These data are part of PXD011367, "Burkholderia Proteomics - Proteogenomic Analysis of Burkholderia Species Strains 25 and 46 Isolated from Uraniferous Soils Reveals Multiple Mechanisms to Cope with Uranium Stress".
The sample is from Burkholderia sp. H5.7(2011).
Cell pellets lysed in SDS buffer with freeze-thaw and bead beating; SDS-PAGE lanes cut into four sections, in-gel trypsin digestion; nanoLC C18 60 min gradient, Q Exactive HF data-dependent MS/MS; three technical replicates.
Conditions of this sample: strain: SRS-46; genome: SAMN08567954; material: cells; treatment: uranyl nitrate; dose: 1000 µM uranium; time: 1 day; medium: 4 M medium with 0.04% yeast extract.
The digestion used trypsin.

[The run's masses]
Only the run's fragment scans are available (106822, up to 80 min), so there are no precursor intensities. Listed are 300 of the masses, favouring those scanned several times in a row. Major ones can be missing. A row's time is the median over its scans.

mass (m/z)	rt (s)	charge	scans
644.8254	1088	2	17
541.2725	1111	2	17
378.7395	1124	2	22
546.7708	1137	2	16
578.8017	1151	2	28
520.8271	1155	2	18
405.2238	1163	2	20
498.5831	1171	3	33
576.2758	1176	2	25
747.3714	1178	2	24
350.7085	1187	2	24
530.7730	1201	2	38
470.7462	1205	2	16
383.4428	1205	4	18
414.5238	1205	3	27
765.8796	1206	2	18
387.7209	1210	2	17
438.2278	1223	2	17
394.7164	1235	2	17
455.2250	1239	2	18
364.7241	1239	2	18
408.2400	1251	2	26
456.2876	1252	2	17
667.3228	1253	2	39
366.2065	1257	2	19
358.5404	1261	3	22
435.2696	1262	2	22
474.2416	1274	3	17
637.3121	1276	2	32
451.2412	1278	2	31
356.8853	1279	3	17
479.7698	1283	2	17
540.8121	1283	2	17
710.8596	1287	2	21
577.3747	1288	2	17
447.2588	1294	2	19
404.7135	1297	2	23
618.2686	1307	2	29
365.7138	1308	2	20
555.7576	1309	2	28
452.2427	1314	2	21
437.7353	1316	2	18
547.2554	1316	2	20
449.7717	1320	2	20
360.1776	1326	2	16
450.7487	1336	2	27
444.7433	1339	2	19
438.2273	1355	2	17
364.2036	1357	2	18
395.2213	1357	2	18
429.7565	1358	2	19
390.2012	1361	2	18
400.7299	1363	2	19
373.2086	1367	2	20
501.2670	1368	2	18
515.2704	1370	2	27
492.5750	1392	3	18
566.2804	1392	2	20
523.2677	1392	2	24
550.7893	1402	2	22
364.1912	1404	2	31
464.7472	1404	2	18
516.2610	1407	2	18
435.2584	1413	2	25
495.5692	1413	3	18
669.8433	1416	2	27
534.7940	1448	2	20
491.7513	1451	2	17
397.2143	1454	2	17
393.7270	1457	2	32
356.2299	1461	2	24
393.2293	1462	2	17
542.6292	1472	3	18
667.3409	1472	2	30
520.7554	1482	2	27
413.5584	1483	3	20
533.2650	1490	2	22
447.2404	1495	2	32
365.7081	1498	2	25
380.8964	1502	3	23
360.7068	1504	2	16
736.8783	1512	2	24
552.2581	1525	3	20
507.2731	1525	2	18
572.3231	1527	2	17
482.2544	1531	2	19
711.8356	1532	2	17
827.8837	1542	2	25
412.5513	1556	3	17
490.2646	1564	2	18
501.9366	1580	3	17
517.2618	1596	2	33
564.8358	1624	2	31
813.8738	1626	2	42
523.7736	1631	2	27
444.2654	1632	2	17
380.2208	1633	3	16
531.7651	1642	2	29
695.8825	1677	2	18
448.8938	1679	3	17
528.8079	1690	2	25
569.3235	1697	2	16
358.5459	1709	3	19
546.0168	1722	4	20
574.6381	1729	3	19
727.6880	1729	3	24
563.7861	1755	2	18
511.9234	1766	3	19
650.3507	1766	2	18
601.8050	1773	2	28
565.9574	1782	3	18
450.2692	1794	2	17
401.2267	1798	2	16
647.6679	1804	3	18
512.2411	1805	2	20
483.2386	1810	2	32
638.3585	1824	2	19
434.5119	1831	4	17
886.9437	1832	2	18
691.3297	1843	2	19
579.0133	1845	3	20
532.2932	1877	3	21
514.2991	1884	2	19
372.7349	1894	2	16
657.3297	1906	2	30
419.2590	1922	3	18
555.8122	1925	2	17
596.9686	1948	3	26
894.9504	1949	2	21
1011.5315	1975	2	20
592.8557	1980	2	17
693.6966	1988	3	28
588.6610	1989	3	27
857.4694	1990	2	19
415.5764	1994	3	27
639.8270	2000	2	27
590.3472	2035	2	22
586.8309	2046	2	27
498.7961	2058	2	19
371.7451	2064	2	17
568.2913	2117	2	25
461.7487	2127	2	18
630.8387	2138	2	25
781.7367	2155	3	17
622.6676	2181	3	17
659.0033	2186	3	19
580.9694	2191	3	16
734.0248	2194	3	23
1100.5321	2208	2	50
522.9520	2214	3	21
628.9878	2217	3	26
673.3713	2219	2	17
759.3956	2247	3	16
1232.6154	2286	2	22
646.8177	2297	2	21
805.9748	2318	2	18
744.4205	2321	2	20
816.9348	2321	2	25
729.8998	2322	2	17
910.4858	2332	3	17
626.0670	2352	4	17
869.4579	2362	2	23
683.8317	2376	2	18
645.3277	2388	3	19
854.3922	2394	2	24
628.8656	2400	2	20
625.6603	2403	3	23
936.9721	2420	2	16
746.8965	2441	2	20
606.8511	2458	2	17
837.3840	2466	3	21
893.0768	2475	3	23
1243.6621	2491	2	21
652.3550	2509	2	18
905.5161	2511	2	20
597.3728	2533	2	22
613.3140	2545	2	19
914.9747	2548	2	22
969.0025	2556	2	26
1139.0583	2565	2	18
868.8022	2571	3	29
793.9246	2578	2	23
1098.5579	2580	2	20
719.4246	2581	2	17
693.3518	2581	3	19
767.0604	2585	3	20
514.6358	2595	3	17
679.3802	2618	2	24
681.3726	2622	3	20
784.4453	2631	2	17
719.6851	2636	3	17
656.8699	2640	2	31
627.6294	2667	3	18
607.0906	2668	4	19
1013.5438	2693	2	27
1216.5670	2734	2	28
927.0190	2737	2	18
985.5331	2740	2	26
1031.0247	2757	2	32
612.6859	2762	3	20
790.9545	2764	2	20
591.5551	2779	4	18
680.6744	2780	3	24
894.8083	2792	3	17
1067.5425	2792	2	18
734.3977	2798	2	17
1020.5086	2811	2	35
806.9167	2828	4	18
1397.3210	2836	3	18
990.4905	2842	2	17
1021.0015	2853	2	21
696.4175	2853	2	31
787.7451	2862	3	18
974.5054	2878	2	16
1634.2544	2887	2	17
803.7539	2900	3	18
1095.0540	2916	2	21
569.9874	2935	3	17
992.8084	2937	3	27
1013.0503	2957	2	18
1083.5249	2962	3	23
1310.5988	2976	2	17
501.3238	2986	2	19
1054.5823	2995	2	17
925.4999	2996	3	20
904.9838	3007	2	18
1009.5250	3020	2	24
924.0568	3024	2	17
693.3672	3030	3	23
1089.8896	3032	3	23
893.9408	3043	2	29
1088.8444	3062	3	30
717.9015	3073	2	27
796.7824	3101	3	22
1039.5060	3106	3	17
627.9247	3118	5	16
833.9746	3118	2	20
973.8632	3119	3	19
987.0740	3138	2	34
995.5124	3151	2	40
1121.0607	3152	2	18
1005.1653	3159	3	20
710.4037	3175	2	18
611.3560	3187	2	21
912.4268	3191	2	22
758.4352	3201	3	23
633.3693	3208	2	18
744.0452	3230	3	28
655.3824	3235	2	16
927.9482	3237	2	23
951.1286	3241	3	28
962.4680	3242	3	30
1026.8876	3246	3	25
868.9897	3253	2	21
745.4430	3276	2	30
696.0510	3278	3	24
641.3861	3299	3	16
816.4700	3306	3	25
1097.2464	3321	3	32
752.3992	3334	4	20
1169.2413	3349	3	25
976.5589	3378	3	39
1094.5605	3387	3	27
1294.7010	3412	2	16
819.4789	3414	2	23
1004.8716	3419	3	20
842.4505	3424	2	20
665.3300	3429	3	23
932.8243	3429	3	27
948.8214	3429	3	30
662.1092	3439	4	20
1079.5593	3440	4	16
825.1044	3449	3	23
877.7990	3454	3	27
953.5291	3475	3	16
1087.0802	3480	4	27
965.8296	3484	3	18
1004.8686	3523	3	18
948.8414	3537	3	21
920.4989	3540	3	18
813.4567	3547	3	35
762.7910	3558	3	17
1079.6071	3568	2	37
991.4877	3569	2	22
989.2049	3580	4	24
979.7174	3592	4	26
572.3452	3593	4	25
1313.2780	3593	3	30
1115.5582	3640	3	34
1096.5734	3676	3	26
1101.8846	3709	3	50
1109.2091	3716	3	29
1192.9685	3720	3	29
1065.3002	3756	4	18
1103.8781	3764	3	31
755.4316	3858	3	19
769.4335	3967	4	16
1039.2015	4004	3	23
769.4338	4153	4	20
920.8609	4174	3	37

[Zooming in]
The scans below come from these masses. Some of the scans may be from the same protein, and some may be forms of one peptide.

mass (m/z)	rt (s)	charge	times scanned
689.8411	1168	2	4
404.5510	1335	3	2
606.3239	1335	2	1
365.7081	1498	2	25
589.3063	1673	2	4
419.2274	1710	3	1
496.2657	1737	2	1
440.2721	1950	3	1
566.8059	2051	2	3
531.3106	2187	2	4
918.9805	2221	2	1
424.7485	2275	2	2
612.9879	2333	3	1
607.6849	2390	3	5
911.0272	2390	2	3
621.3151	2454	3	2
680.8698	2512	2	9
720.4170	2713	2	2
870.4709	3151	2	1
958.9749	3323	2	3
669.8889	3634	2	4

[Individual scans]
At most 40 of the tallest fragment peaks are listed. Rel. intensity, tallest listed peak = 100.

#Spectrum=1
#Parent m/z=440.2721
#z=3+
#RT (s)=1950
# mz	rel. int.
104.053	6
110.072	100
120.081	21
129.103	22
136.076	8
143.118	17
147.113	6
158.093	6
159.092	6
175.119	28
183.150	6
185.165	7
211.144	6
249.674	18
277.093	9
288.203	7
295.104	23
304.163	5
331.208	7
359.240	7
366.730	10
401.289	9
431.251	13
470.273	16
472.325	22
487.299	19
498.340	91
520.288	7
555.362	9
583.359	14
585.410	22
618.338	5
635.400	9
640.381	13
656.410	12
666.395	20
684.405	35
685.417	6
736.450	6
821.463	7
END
What each peak is: y1 (175.119) | y2 (288.203) | y3 (401.289) | y4 (498.340) | y4(2+) (249.674) | y5 (635.400) | y6 (736.450) | b4 (470.273) | b5 (583.359) | b6 (684.405) | b7 (821.463) | y1-NH3 (158.093) | b6-H2O (666.395) | a5 (555.362) | a6 (656.410) | int. PL-CO (183.150) | int. PL (211.144) | immonium H (110.072)
Candidate: RLEAITHPLIR, probability 99%
From: Dephospho-CoA kinase (coaE, A0AAQ0FEK3, Burkholderia cepacia)

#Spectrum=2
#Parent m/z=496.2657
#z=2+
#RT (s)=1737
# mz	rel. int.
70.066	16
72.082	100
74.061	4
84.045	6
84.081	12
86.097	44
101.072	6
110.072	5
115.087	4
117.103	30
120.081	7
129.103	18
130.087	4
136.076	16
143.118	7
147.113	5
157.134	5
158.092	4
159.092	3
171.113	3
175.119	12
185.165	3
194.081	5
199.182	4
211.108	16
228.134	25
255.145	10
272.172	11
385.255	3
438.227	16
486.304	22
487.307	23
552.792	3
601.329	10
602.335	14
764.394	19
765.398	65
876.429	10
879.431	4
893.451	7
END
What each peak is: y1 (175.119) | y2 (272.172) | y3 (385.255) | y4 (486.304) | y5 (601.329) | y6 (764.394) | b2 (228.134) | y1-NH3 (158.092) | y2-NH3 (255.145) | b2-NH3 (211.108) | immonium P (70.066) | immonium V (72.082) | immonium T (74.061) | immonium Q-NH3 (84.045) | immonium L/I (86.097) | immonium Q (101.072) | immonium Y (136.076)
Candidate: VQYDTLPR, probability 99%
From: MCE family protein (C5615_01570, A0A2S8J758, Burkholderia cepacia)

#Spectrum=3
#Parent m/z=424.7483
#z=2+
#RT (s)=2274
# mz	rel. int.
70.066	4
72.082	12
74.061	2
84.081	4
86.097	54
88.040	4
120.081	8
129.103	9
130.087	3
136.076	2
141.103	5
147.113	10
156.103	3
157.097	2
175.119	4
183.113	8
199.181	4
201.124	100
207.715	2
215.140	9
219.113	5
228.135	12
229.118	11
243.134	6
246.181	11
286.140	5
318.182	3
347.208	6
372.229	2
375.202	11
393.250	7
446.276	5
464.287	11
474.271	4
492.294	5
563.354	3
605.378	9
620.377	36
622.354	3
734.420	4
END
What each peak is: y1 (147.113) | y2 (246.181) | y3 (393.250) | y4 (464.287) | y5 (563.354) | y6 (620.377) | b2 (229.118) | b3 (286.140) | y1-H2O (129.103) | y1-NH3 (130.087) | y4-H2O (446.276) | a1 (88.040) | a2 (201.124) | int. GV (157.097) | int. AF (219.113) | int. GVA (228.135) | int. VAF (318.182) | int. GVAF (375.202) | immonium V (72.082) | immonium K-NH3 (84.081) | immonium L/I (86.097) | immonium F (120.081)
Candidate: DLGVAFVK, probability 99%
From: Deoxyribose-phosphate aldolase (deoC, A0AAX2RBU9, Burkholderia cepacia)

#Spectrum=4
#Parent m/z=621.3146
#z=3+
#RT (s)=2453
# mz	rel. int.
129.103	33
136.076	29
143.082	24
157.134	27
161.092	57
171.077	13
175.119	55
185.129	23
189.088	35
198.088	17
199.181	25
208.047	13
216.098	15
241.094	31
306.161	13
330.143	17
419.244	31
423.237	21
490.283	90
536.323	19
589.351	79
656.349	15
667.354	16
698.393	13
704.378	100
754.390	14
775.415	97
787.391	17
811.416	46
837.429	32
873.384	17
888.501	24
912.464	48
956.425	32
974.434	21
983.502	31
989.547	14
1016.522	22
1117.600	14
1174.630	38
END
What each peak is: y1 (175.119) | y2 (306.161) | y3 (419.244) | y4 (490.283) | y5 (589.351) | y6 (704.378) | y7 (775.415) | y8 (888.501) | y9 (989.547) | y11 (1117.600) | y12 (1174.630) | y13(2+) (656.349) | y17(2+) (837.429) | b2 (189.088) | b10 (873.384) | b11 (974.434) | b2-H2O (171.077) | b11-H2O (956.425) | a2 (161.092) | int. LA-CO (157.134) | int. LA (185.129)
Candidate: TSTGFGHGGATLADVALMR, probability 99%
From: Deoxyribose-phosphate aldolase (deoC, A0AAX2RBU9, Burkholderia cepacia)

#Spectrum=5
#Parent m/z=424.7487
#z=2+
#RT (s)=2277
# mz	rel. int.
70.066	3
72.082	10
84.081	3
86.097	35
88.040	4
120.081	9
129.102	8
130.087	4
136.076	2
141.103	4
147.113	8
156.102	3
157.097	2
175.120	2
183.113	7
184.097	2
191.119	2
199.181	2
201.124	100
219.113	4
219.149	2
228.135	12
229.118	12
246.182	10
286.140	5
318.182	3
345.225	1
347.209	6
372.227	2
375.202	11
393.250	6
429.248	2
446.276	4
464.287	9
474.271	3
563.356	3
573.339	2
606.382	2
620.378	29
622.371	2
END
Same precursor as scan 3 and at about the same time. The peaks in common include that scan's b2, b3, y1, y2, y3, y4, y5 and y6.
What each peak is: y1 (147.113) | y2 (246.182) | y3 (393.250) | y4 (464.287) | y5 (563.356) | y6 (620.378) | b2 (229.118) | b3 (286.140) | y1-H2O (129.102) | y1-NH3 (130.087) | y4-H2O (446.276) | a1 (88.040) | a2 (201.124) | int. GV (157.097) | int. AF-CO (191.119) | int. AF (219.113) | int. GVA (228.135) | int. VAF (318.182) | int. GVAF (375.202) | immonium V (72.082) | immonium K-NH3 (84.081) | immonium L/I (86.097) | immonium F (120.081)
Candidate: DLGVAFVK, probability 99%
From: Deoxyribose-phosphate aldolase (deoC, A0AAX2RBU9, Burkholderia cepacia)

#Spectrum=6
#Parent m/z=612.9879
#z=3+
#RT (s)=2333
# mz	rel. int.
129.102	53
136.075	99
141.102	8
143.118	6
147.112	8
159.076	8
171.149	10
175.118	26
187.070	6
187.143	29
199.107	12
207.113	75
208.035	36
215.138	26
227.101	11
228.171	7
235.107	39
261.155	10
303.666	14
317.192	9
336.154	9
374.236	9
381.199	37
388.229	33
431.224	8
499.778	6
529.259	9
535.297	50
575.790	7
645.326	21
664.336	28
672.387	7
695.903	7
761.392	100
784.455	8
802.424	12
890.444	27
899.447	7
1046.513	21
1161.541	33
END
What each peak is: y1 (175.118) | y3 (317.192) | y4 (388.229) | y5 (535.297) | y6 (664.336) | y7 (761.392) | y7(2+) (381.199) | y10 (1046.513) | y11 (1161.541) | y12(2+) (645.326) | b2 (235.107) | b3 (336.154) | b4-H2O (431.224) | a2 (207.113) | int. TI-CO (187.143) | int. EP-CO (199.107) | int. TI (215.138) | int. EP (227.101) | int. VK (228.171) | immonium Y (136.075)
Candidate: YATIVKDGVEPEFAAAR, probability 99%
From: Chemotaxis protein (WJ96_27990, A0AAW3N041, Burkholderia ubonensis)

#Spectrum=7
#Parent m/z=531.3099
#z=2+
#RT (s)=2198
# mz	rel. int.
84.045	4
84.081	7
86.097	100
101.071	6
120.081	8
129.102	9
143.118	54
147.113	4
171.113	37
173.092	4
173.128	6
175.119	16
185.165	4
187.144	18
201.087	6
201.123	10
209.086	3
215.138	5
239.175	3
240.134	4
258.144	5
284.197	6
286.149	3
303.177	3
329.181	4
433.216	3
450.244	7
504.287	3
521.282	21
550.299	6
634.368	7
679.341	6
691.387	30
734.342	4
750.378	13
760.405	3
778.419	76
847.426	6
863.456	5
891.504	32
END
What each peak is: y1 (175.119) | y2 (303.177) | y3 (450.244) | y4 (521.282) | y5 (634.368) | y6 (691.387) | y7 (778.419) | y8 (891.504) | b2 (171.113) | b3 (284.197) | y2-NH3 (286.149) | y3-NH3 (433.216) | y7-H2O (760.405) | a2 (143.118) | int. IS-CO (173.128) | int. IS (201.123) | int. ISG-H2O (240.134) | int. ISG (258.144) | int. SGIA (329.181) | immonium Q-NH3 (84.045) | immonium L/I (86.097) | immonium Q (101.071) | immonium F (120.081)
Candidate: AVISGIAFQR, probability 99%
From: Aspartokinase (CO711_02145, A0A081V345, Burkholderia cepacia)
Further peaks fit a co-eluting peptide: EAIAEFEVR (2+), giving b2 (201.087) | y4 (550.299) | y5 (679.341) | y6 (750.378) | y7 (863.456)

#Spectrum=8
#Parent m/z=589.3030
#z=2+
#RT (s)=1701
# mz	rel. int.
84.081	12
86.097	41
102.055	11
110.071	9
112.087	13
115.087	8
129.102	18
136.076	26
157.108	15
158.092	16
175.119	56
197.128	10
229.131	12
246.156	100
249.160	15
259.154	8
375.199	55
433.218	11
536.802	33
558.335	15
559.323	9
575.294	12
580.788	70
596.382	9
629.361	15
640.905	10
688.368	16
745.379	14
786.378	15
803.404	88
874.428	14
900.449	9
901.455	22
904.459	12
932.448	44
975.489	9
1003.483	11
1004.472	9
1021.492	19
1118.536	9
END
What each peak is: y1 (175.119) | y2 (246.156) | y3 (375.199) | y7 (745.379) | y8 (874.428) | y9 (1021.492) | b3 (433.218) | b5 (575.294) | b7 (803.404) | b8 (932.448) | b9 (1003.483) | y1-H2O (157.108) | y1-NH3 (158.092) | y2-NH3 (229.131) | y9-NH3 (1004.472) | b7-NH3 (786.378) | a9 (975.489) | precursor-NH3(2+) (580.788) | immonium L/I (86.097) | immonium E (102.055) | immonium R-NH3 (112.087)
Candidate: RFEAALDEAR, probability 99%
From: NADH-quinone oxidoreductase subunit F (DPR02_31425, A0AAQ0F6S9, Burkholderia cepacia)

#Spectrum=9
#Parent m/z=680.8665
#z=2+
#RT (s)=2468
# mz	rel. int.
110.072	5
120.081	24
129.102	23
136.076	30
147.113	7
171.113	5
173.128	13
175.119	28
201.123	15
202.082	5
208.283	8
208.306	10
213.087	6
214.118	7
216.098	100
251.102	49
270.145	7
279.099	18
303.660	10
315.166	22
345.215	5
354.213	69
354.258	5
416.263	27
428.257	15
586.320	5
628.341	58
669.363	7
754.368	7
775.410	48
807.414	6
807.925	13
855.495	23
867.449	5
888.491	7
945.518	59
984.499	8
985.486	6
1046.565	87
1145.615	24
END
What each peak is: y1 (175.119) | y4 (416.263) | y6 (628.341) | y7 (775.410) | y8 (888.491) | y9 (945.518) | y10 (1046.565) | b2 (216.098) | b3 (315.166) | b6 (586.320) | int. GL (171.113) | int. VT-CO (173.128) | int. VT (201.123) | int. PD (213.087) | int. NV (214.118) | immonium F (120.081)
Candidate: TNVTGLFPDAAVR, probability 99%
From: MCE family protein (C5615_01570, A0A2S8J758, Burkholderia cepacia)

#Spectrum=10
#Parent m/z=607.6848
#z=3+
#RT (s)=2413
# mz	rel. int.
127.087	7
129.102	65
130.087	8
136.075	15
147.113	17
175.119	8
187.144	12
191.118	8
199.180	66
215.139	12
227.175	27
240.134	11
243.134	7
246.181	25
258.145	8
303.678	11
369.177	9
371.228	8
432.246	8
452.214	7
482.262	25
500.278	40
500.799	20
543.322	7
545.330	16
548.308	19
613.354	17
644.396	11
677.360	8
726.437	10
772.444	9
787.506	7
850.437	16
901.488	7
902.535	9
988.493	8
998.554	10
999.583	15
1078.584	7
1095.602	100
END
What each peak is: y1 (147.113) | y2 (246.181) | y4 (432.246) | y5 (545.330) | y6 (644.396) | y8 (901.488) | y9 (998.554) | y10 (1095.602) | y10(2+) (548.308) | b2 (227.175) | b5 (613.354) | b6 (726.437) | y1-H2O (129.102) | y1-NH3 (130.087) | y10-NH3 (1078.584) | b8-H2O (902.535) | a2 (199.180) | int. LE-CO (215.139) | int. EK-H2O (240.134) | int. LE (243.134) | int. EK (258.145) | int. EKI (371.228) | int. PPEQ (452.214)
Candidate: ILEEKIPPEQVIADVK, probability 99%
From: NADH-quinone oxidoreductase subunit F (DPR02_31425, A0AAQ0F6S9, Burkholderia cepacia)

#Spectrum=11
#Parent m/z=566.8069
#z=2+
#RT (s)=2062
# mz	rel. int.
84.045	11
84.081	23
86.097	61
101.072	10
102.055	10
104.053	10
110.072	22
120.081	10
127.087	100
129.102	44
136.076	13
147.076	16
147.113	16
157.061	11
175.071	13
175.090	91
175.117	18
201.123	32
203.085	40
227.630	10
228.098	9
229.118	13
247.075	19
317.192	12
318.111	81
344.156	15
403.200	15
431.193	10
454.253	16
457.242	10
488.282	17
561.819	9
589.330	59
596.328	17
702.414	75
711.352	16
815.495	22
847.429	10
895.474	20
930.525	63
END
What each peak is: y1 (147.113) | y4 (488.282) | y5 (589.330) | y6 (702.414) | y7 (815.495) | y8 (930.525) | b2 (203.085) | b3 (318.111) | b4 (431.193) | y1-H2O (129.102) | a2 (175.090) | a4 (403.200) | int. DI-CO (201.123) | int. DI (229.118) | int. MD (247.075) | int. TNQ (344.156) | int. LTNQ (457.242) | immonium Q-NH3 (84.045) | immonium K-NH3 (84.081) | immonium L/I (86.097) | immonium Q (101.072) | immonium M (104.053)
Candidate: AMDILTNQVK, probability 99%
From: Aspartokinase (CO711_02145, A0A081V345, Burkholderia cepacia)

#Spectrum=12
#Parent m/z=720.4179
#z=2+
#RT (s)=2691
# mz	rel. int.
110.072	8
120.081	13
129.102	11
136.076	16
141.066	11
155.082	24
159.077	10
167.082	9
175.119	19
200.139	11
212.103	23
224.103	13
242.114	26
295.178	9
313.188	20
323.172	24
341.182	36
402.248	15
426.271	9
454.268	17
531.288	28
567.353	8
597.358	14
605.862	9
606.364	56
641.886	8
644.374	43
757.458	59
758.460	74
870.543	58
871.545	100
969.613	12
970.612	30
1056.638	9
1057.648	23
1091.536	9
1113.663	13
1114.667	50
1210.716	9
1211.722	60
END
What each peak is: none made
Candidate: no peptide assigned

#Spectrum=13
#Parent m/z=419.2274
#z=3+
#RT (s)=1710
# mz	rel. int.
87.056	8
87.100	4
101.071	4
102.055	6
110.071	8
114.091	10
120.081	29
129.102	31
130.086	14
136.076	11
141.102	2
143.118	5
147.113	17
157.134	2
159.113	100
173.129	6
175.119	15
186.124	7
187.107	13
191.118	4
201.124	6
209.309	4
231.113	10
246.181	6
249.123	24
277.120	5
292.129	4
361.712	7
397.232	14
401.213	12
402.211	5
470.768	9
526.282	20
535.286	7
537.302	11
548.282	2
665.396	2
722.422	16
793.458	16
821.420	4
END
What each peak is: y1 (147.113) | y2 (246.181) | y4 (537.302) | y5 (665.396) | y6 (722.422) | y6(2+) (361.712) | y7 (793.458) | y7(2+) (397.232) | y8(2+) (470.768) | y9(2+) (535.286) | b2 (187.107) | y1-H2O (129.102) | y1-NH3 (130.086) | y9-H2O(2+) (526.282) | a2 (159.113) | int. GK (186.124) | int. EF-CO (249.123) | int. EF (277.120) | int. YQ (292.129) | immonium Q (101.071) | immonium E (102.055) | immonium F (120.081) | immonium Y (136.076)
Candidate: SVEFAGKYQVK, probability 99%
From: Aspartokinase (CO711_02145, A0A081V345, Burkholderia cepacia)

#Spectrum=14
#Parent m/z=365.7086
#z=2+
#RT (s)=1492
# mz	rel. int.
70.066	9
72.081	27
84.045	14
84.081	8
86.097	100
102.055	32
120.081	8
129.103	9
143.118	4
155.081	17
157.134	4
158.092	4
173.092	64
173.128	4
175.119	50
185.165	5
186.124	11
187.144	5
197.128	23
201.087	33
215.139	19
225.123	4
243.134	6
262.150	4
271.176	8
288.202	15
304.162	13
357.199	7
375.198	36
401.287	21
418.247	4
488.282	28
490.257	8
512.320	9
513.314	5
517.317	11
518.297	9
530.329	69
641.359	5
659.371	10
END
What each peak is: none made
Candidate: not identified

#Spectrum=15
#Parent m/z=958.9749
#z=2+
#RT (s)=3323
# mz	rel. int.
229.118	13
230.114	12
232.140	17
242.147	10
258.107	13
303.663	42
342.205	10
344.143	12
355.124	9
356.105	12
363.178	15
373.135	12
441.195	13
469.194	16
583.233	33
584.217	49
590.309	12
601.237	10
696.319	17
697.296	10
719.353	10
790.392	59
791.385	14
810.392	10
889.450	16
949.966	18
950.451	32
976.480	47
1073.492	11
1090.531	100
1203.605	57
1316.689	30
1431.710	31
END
What each peak is: y2 (232.140) | y3 (363.178) | y5 (590.309) | y6 (719.353) | y7 (790.392) | y8 (889.450) | y9 (976.480) | y10 (1090.531) | y11 (1203.605) | y12 (1316.689) | y13 (1431.710) | b2 (258.107) | b3 (373.135) | b5 (601.237) | y10-NH3 (1073.492) | b3-H2O (355.124) | b3-NH3 (356.105) | b4-NH3 (469.194) | b5-H2O (583.233) | b5-NH3 (584.217) | b6-H2O (696.319) | b6-NH3 (697.296) | b7-NH3 (810.392) | a2 (230.114) | precursor-H2O(2+) (949.966) | precursor-NH3(2+) (950.451) | int. DL (229.118) | int. DLD (344.143)
Candidate: QEDLDLLNSVAENIMGR, probability 99%
From: NADH-quinone oxidoreductase subunit F (DPR02_31425, A0AAQ0F6S9, Burkholderia cepacia)

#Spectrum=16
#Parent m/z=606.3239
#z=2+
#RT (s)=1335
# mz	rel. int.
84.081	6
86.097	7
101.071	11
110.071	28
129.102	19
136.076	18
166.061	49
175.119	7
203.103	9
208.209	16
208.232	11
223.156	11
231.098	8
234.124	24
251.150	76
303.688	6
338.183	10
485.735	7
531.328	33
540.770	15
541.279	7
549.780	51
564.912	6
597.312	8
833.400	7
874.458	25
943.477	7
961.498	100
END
What each peak is: y4 (531.328) | y7 (874.458) | y8 (961.498) | y9(2+) (549.780) | b2 (251.150) | b3 (338.183) | y1-H2O (129.102) | y8-H2O (943.477) | y9-H2O(2+) (540.770) | a2 (223.156) | precursor-H2O(2+) (597.312) | immonium K-NH3 (84.081) | immonium L/I (86.097) | immonium H (110.071)
Candidate: IHSIDDERVK, probability 90%
From: Aspartokinase (CO711_02145, A0A081V345, Burkholderia cepacia)

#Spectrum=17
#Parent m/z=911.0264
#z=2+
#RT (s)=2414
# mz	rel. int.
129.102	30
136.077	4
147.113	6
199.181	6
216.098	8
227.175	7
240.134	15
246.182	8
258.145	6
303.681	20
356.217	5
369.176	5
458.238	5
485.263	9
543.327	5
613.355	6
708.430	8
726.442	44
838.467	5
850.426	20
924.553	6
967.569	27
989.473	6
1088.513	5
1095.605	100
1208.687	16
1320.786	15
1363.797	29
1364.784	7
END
The same neutral mass as scan 10, in a different charge state and at about the same time. The peaks in common include scan 10's b2, b5, b6, y1, y2 and y10.
What each peak is: y1 (147.113) | y2 (246.182) | y10 (1095.605) | y11 (1208.687) | b2 (227.175) | b3 (356.217) | b4 (485.263) | b5 (613.355) | b6 (726.442) | y1-H2O (129.102) | b6-H2O (708.430) | a2 (199.181) | int. EK-H2O (240.134) | int. EK (258.145)
Candidate: ILEEKIPPEQVIADVK, probability 90%
From: NADH-quinone oxidoreductase subunit F (DPR02_31425, A0AAQ0F6S9, Burkholderia cepacia)

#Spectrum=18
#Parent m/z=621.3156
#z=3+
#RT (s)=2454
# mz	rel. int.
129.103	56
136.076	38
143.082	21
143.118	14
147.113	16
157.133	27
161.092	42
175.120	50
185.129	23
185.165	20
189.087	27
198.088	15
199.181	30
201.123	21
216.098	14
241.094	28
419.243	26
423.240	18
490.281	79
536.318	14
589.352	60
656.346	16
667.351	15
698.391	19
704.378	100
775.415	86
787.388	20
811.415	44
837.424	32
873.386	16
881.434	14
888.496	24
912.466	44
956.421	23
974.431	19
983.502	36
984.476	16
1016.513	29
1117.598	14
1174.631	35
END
Same precursor as scan 4 and at about the same time. Recurring here: scan 4's y5, y6, y7, y8, y11, y12, y13(2+) and y17(2+).
What each peak is: y1 (175.120) | y3 (419.243) | y4 (490.281) | y5 (589.352) | y6 (704.378) | y7 (775.415) | y8 (888.496) | y11 (1117.598) | y12 (1174.631) | y13(2+) (656.346) | y17(2+) (837.424) | b2 (189.087) | b10 (873.386) | b11 (974.431) | b11-H2O (956.421) | a2 (161.092) | int. LA-CO (157.133) | int. LA (185.129)
Candidate: TSTGFGHGGATLADVALMR, probability 99%
From: Deoxyribose-phosphate aldolase (deoC, A0AAX2RBU9, Burkholderia cepacia)

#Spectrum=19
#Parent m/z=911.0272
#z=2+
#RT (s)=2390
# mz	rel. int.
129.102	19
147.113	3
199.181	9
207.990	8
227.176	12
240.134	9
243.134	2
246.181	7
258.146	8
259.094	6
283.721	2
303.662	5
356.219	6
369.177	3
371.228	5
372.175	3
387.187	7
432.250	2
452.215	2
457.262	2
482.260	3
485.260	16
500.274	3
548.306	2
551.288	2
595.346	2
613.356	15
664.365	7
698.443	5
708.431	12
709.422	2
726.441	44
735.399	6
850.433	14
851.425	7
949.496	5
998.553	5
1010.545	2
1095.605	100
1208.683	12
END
The same precursor as scan 17 and at about the same time. Shared peaks include that scan's b3, b4, b5, b6, y1, y2, y10 and y11.
What each peak is: y1 (147.113) | y2 (246.181) | y4 (432.250) | y9 (998.553) | y10 (1095.605) | y10(2+) (548.306) | y11 (1208.683) | b2 (227.176) | b3 (356.219) | b4 (485.260) | b5 (613.356) | b6 (726.441) | y1-H2O (129.102) | b5-H2O (595.346) | b6-H2O (708.431) | a2 (199.181) | a6 (698.443) | int. EK-H2O (240.134) | int. LE (243.134) | int. EK (258.146) | int. EE (259.094) | int. EEK-H2O (369.177) | int. EKI (371.228) | int. LEE (372.175) | int. EEK (387.187) | int. PPEQ (452.215) | int. LEEK (500.274) | int. PPEQVI (664.365)
Candidate: ILEEKIPPEQVIADVK, probability 99%
From: NADH-quinone oxidoreductase subunit F (DPR02_31425, A0AAQ0F6S9, Burkholderia cepacia)

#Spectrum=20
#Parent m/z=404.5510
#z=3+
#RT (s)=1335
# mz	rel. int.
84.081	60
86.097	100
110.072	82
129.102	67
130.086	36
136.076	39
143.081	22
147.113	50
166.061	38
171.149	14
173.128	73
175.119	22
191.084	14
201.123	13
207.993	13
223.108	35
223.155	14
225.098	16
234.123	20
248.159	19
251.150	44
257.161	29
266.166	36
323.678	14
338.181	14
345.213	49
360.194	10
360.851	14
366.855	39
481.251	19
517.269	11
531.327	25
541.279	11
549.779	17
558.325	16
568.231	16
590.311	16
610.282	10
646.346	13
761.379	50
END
The same neutral mass as scan 16, in a different charge state and at about the same time. Recurring here: scan 16's b2, b3, y4 and y9(2+).
What each peak is: y1 (147.113) | y4 (531.327) | y4(2+) (266.166) | y5 (646.346) | y5(2+) (323.678) | y6 (761.379) | y8(2+) (481.251) | y9(2+) (549.779) | y9(3+) (366.855) | b2 (251.150) | b3 (338.181) | y1-H2O (129.102) | y1-NH3 (130.086) | y4-H2O(2+) (257.161) | a2 (223.155) | int. SI-CO (173.128) | int. SI (201.123) | int. HS (225.098) | immonium K-NH3 (84.081) | immonium L/I (86.097) | immonium H (110.072)
Candidate: IHSIDDERVK, probability 99%
From: Aspartokinase (CO711_02145, A0A081V345, Burkholderia cepacia)

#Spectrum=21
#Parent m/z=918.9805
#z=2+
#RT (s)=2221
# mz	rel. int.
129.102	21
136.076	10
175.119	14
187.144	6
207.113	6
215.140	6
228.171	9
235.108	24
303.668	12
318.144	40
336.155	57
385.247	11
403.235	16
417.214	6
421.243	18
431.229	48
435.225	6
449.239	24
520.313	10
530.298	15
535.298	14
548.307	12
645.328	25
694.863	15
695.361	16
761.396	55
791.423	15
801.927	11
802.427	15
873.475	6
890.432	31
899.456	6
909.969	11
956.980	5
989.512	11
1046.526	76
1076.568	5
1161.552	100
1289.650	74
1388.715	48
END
The same neutral mass as scan 6, at another charge, but 2 min earlier. Recurring here: that scan's b2, b3, y1, y5, y7, y10, y11 and y12(2+).
What each peak is: y1 (175.119) | y5 (535.298) | y7 (761.396) | y8 (890.432) | y9 (989.512) | y10 (1046.526) | y11 (1161.552) | y12 (1289.650) | y12(2+) (645.328) | y13 (1388.715) | y13(2+) (694.863) | y15(2+) (801.927) | b2 (235.108) | b3 (336.155) | b4 (449.239) | b5 (548.307) | b7 (791.423) | b10 (1076.568) | b3-H2O (318.144) | b4-H2O (431.229) | b5-H2O (530.298) | a2 (207.113) | a4 (421.243) | a5 (520.313) | precursor-H2O(2+) (909.969) | int. TI-CO (187.144) | int. TI (215.140) | int. VK (228.171) | int. ATIV (385.247) | immonium Y (136.076) | y13(2+) M+1 (695.361) | y15(2+) M+1 (802.427)
Candidate: YATIVKDGVEPEFAAAR, probability 99%
From: Chemotaxis protein (WJ96_27990, A0AAW3N041, Burkholderia ubonensis)

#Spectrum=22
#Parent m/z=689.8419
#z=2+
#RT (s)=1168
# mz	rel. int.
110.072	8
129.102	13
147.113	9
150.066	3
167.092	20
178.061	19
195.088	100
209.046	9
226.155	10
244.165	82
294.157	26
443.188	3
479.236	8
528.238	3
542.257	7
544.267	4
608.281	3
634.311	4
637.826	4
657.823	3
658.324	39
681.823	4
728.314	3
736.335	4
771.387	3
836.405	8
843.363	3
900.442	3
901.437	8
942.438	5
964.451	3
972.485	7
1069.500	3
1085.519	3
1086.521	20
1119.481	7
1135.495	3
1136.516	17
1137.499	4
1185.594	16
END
What each peak is: y1 (147.113) | y2 (244.165) | y5 (544.267) | y8 (900.442) | y10 (1085.519) | b2 (195.088) | b3 (294.157) | b5 (479.236) | b6 (608.281) | b7 (736.335) | y1-H2O (129.102) | y2-H2O (226.155) | a2 (167.092) | int. NAEQ (443.188) | immonium H (110.072)
Candidate: GHVNAEQVQGDPK, probability 99%
From: Aspartokinase (CO711_02145, A0A081V345, Burkholderia cepacia)

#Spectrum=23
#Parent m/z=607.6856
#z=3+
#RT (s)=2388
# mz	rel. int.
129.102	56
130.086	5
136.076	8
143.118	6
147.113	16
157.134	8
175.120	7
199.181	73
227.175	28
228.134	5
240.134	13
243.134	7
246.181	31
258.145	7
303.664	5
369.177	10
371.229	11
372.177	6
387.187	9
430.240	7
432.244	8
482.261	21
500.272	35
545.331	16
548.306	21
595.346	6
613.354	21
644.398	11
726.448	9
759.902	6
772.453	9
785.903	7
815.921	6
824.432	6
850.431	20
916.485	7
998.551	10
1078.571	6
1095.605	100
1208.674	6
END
Same precursor as scan 10 and at about the same time. The peaks in common include that scan's y1, y2, y4, y5, y6, y9, y10 and y10(2+).
What each peak is: y1 (147.113) | y2 (246.181) | y4 (432.244) | y5 (545.331) | y6 (644.398) | y7 (772.453) | y9 (998.551) | y10 (1095.605) | y10(2+) (548.306) | b2 (227.175) | b5 (613.354) | y1-H2O (129.102) | y1-NH3 (130.086) | y10-NH3 (1078.571) | b5-H2O (595.346) | a2 (199.181) | int. QV (228.134) | int. EK-H2O (240.134) | int. LE (243.134) | int. EK (258.145) | int. EEK-H2O (369.177) | int. EKI (371.229) | int. LEE (372.177) | int. EEK (387.187) | int. LEEK (500.272)
Candidate: ILEEKIPPEQVIADVK, probability 99%
From: NADH-quinone oxidoreductase subunit F (DPR02_31425, A0AAQ0F6S9, Burkholderia cepacia)

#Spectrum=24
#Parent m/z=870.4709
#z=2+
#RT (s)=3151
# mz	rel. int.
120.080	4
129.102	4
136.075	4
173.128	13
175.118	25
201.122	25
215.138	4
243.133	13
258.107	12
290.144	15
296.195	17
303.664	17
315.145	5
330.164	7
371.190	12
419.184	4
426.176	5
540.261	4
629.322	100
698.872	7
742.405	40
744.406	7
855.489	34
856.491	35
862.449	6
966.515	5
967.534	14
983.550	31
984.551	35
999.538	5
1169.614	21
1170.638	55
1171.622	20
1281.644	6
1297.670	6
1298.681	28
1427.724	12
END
What each peak is: y1 (175.118) | y2 (290.144) | y3 (419.184) | y5 (629.322) | y6 (742.405) | y7 (855.489) | y8 (983.550) | y9 (1169.614) | y10 (1297.670) | b2 (201.122) | y8-NH3 (966.515) | b3-H2O (296.195) | a2 (173.128) | int. LE-CO (215.138) | int. LE (243.133) | int. EQ (258.107) | int. QW (315.145) | int. SLE (330.164) | int. LEQ (371.190) | y7 M+1 (856.491) | y8 M+1 (984.551)
Candidate: ISLEQWQLLPLEDR, probability 99%
From: NAD-dependent aldehyde dehydrogenase associated with FdhD (DM43_5535, A0AA88Z536, Burkholderia cepacia)

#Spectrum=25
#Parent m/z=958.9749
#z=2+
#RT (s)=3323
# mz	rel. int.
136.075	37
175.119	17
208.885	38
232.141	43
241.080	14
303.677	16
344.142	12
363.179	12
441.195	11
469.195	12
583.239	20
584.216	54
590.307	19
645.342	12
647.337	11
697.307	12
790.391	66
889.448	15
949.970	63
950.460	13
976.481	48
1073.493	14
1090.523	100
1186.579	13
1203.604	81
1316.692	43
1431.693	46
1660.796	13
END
Same precursor as scan 15 and at about the same time. The peaks in common include scan 15's y3, y5, y7, y8, y9, y10, y11 and y12.
What each peak is: y1 (175.119) | y2 (232.141) | y3 (363.179) | y5 (590.307) | y7 (790.391) | y8 (889.448) | y9 (976.481) | y10 (1090.523) | y11 (1203.604) | y12 (1316.692) | y10-NH3 (1073.493) | y11-NH3 (1186.579) | b2-NH3 (241.080) | b4-NH3 (469.195) | b5-H2O (583.239) | b5-NH3 (584.216) | b6-NH3 (697.307) | precursor-H2O(2+) (949.970) | precursor-NH3(2+) (950.460) | int. DLD (344.142)
Candidate: QEDLDLLNSVAENIMGR, probability 99%
From: NADH-quinone oxidoreductase subunit F (DPR02_31425, A0AAQ0F6S9, Burkholderia cepacia)

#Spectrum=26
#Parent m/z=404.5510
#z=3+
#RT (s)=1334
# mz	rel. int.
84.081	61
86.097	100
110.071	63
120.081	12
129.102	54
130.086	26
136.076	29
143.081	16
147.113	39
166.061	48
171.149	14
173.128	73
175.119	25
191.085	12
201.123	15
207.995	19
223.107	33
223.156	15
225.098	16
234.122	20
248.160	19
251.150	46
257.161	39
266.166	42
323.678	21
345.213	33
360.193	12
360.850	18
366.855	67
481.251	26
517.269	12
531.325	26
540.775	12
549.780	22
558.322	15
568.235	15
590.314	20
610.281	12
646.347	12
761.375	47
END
Same precursor as scan 20 and at about the same time. Recurring here: scan 20's y4, y4(2+), y5, y5(2+), y6, y8(2+), y9(2+) and y9(3+).
What each peak is: y1 (147.113) | y4 (531.325) | y4(2+) (266.166) | y5 (646.347) | y5(2+) (323.678) | y6 (761.375) | y8(2+) (481.251) | y9(2+) (549.780) | y9(3+) (366.855) | b2 (251.150) | y1-H2O (129.102) | y1-NH3 (130.086) | y4-H2O(2+) (257.161) | y9-H2O(2+) (540.775) | a2 (223.156) | int. SI-CO (173.128) | int. SI (201.123) | int. HS (225.098) | immonium K-NH3 (84.081) | immonium L/I (86.097) | immonium H (110.071)
Candidate: IHSIDDERVK, probability 99%
From: Aspartokinase (CO711_02145, A0A081V345, Burkholderia cepacia)

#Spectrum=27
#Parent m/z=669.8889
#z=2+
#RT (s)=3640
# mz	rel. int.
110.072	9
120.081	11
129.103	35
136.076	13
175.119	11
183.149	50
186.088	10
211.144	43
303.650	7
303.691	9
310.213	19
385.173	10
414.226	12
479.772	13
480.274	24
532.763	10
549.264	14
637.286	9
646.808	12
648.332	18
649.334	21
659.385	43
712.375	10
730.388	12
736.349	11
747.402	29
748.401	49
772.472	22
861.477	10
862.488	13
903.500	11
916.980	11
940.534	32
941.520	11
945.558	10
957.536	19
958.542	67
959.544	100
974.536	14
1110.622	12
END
What each peak is: none made
Candidate: unidentified

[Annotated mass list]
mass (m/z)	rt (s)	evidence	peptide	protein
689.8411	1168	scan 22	GHVNAEQVQGDPK	Aspartokinase (A0A081V345)
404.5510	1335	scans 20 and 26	IHSIDDERVK	Aspartokinase (A0A081V345)
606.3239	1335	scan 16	IHSIDDERVK	Aspartokinase (A0A081V345)
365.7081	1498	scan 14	no label	-
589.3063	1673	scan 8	RFEAALDEAR	NADH-quinone oxidoreductase subunit F (A0AAQ0F6S9)
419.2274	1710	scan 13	SVEFAGKYQVK	Aspartokinase (A0A081V345)
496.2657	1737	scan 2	VQYDTLPR	MCE family protein (A0A2S8J758)
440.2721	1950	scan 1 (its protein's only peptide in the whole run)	RLEAITHPLIR	coaE (rests on one peptide)
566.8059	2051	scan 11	AMDILTNQVK	Aspartokinase (A0A081V345)
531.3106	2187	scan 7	AVISGIAFQR	Aspartokinase (A0A081V345)
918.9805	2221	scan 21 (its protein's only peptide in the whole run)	YATIVKDGVEPEFAAAR	Chemotaxis protein (A0AAW3N041) (rests on one peptide)
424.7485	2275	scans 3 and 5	DLGVAFVK	deoC
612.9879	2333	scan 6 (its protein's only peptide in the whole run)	YATIVKDGVEPEFAAAR	Chemotaxis protein (A0AAW3N041) (rests on one peptide)
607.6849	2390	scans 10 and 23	ILEEKIPPEQVIADVK	NADH-quinone oxidoreductase subunit F (A0AAQ0F6S9)
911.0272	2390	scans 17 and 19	ILEEKIPPEQVIADVK	NADH-quinone oxidoreductase subunit F (A0AAQ0F6S9)
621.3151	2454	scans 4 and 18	TSTGFGHGGATLADVALMR	deoC
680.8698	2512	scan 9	TNVTGLFPDAAVR	MCE family protein (A0A2S8J758)
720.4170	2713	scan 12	no label	-
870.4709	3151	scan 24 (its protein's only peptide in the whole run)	ISLEQWQLLPLEDR	NAD-dependent aldehyde dehydrogenase associated with FdhD (A0AA88Z536) (rests on one peptide)
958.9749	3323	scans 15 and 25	QEDLDLLNSVAENIMGR	NADH-quinone oxidoreductase subunit F (A0AAQ0F6S9)
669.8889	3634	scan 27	no label	-

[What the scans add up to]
- Scans 2 and 9: 2 peptides of MCE family protein (C5615_01570, A0A2S8J758, Burkholderia cepacia). These scans cover residues 44-56 and 248-255 of its 309 residues.
- Scans 3, 4, 5 and 18: 2 peptides of Deoxyribose-phosphate aldolase (deoC, A0AAX2RBU9, Burkholderia cepacia). These scans cover residues 149-175 of its 226 residues.
- Scans 7, 11, 13, 16, 20, 22 and 26: 5 peptides of Aspartokinase (CO711_02145, A0A081V345, Burkholderia cepacia). These scans cover residues 113-122, 215-225, 260-269 and 327-349 of its 417 residues.
- Scans 8, 10, 15, 17, 19, 23 and 25: 3 peptides of NADH-quinone oxidoreductase subunit F (DPR02_31425, A0AAQ0F6S9, Burkholderia cepacia). These scans cover residues 39-54, 140-149 and 376-392 of its 436 residues.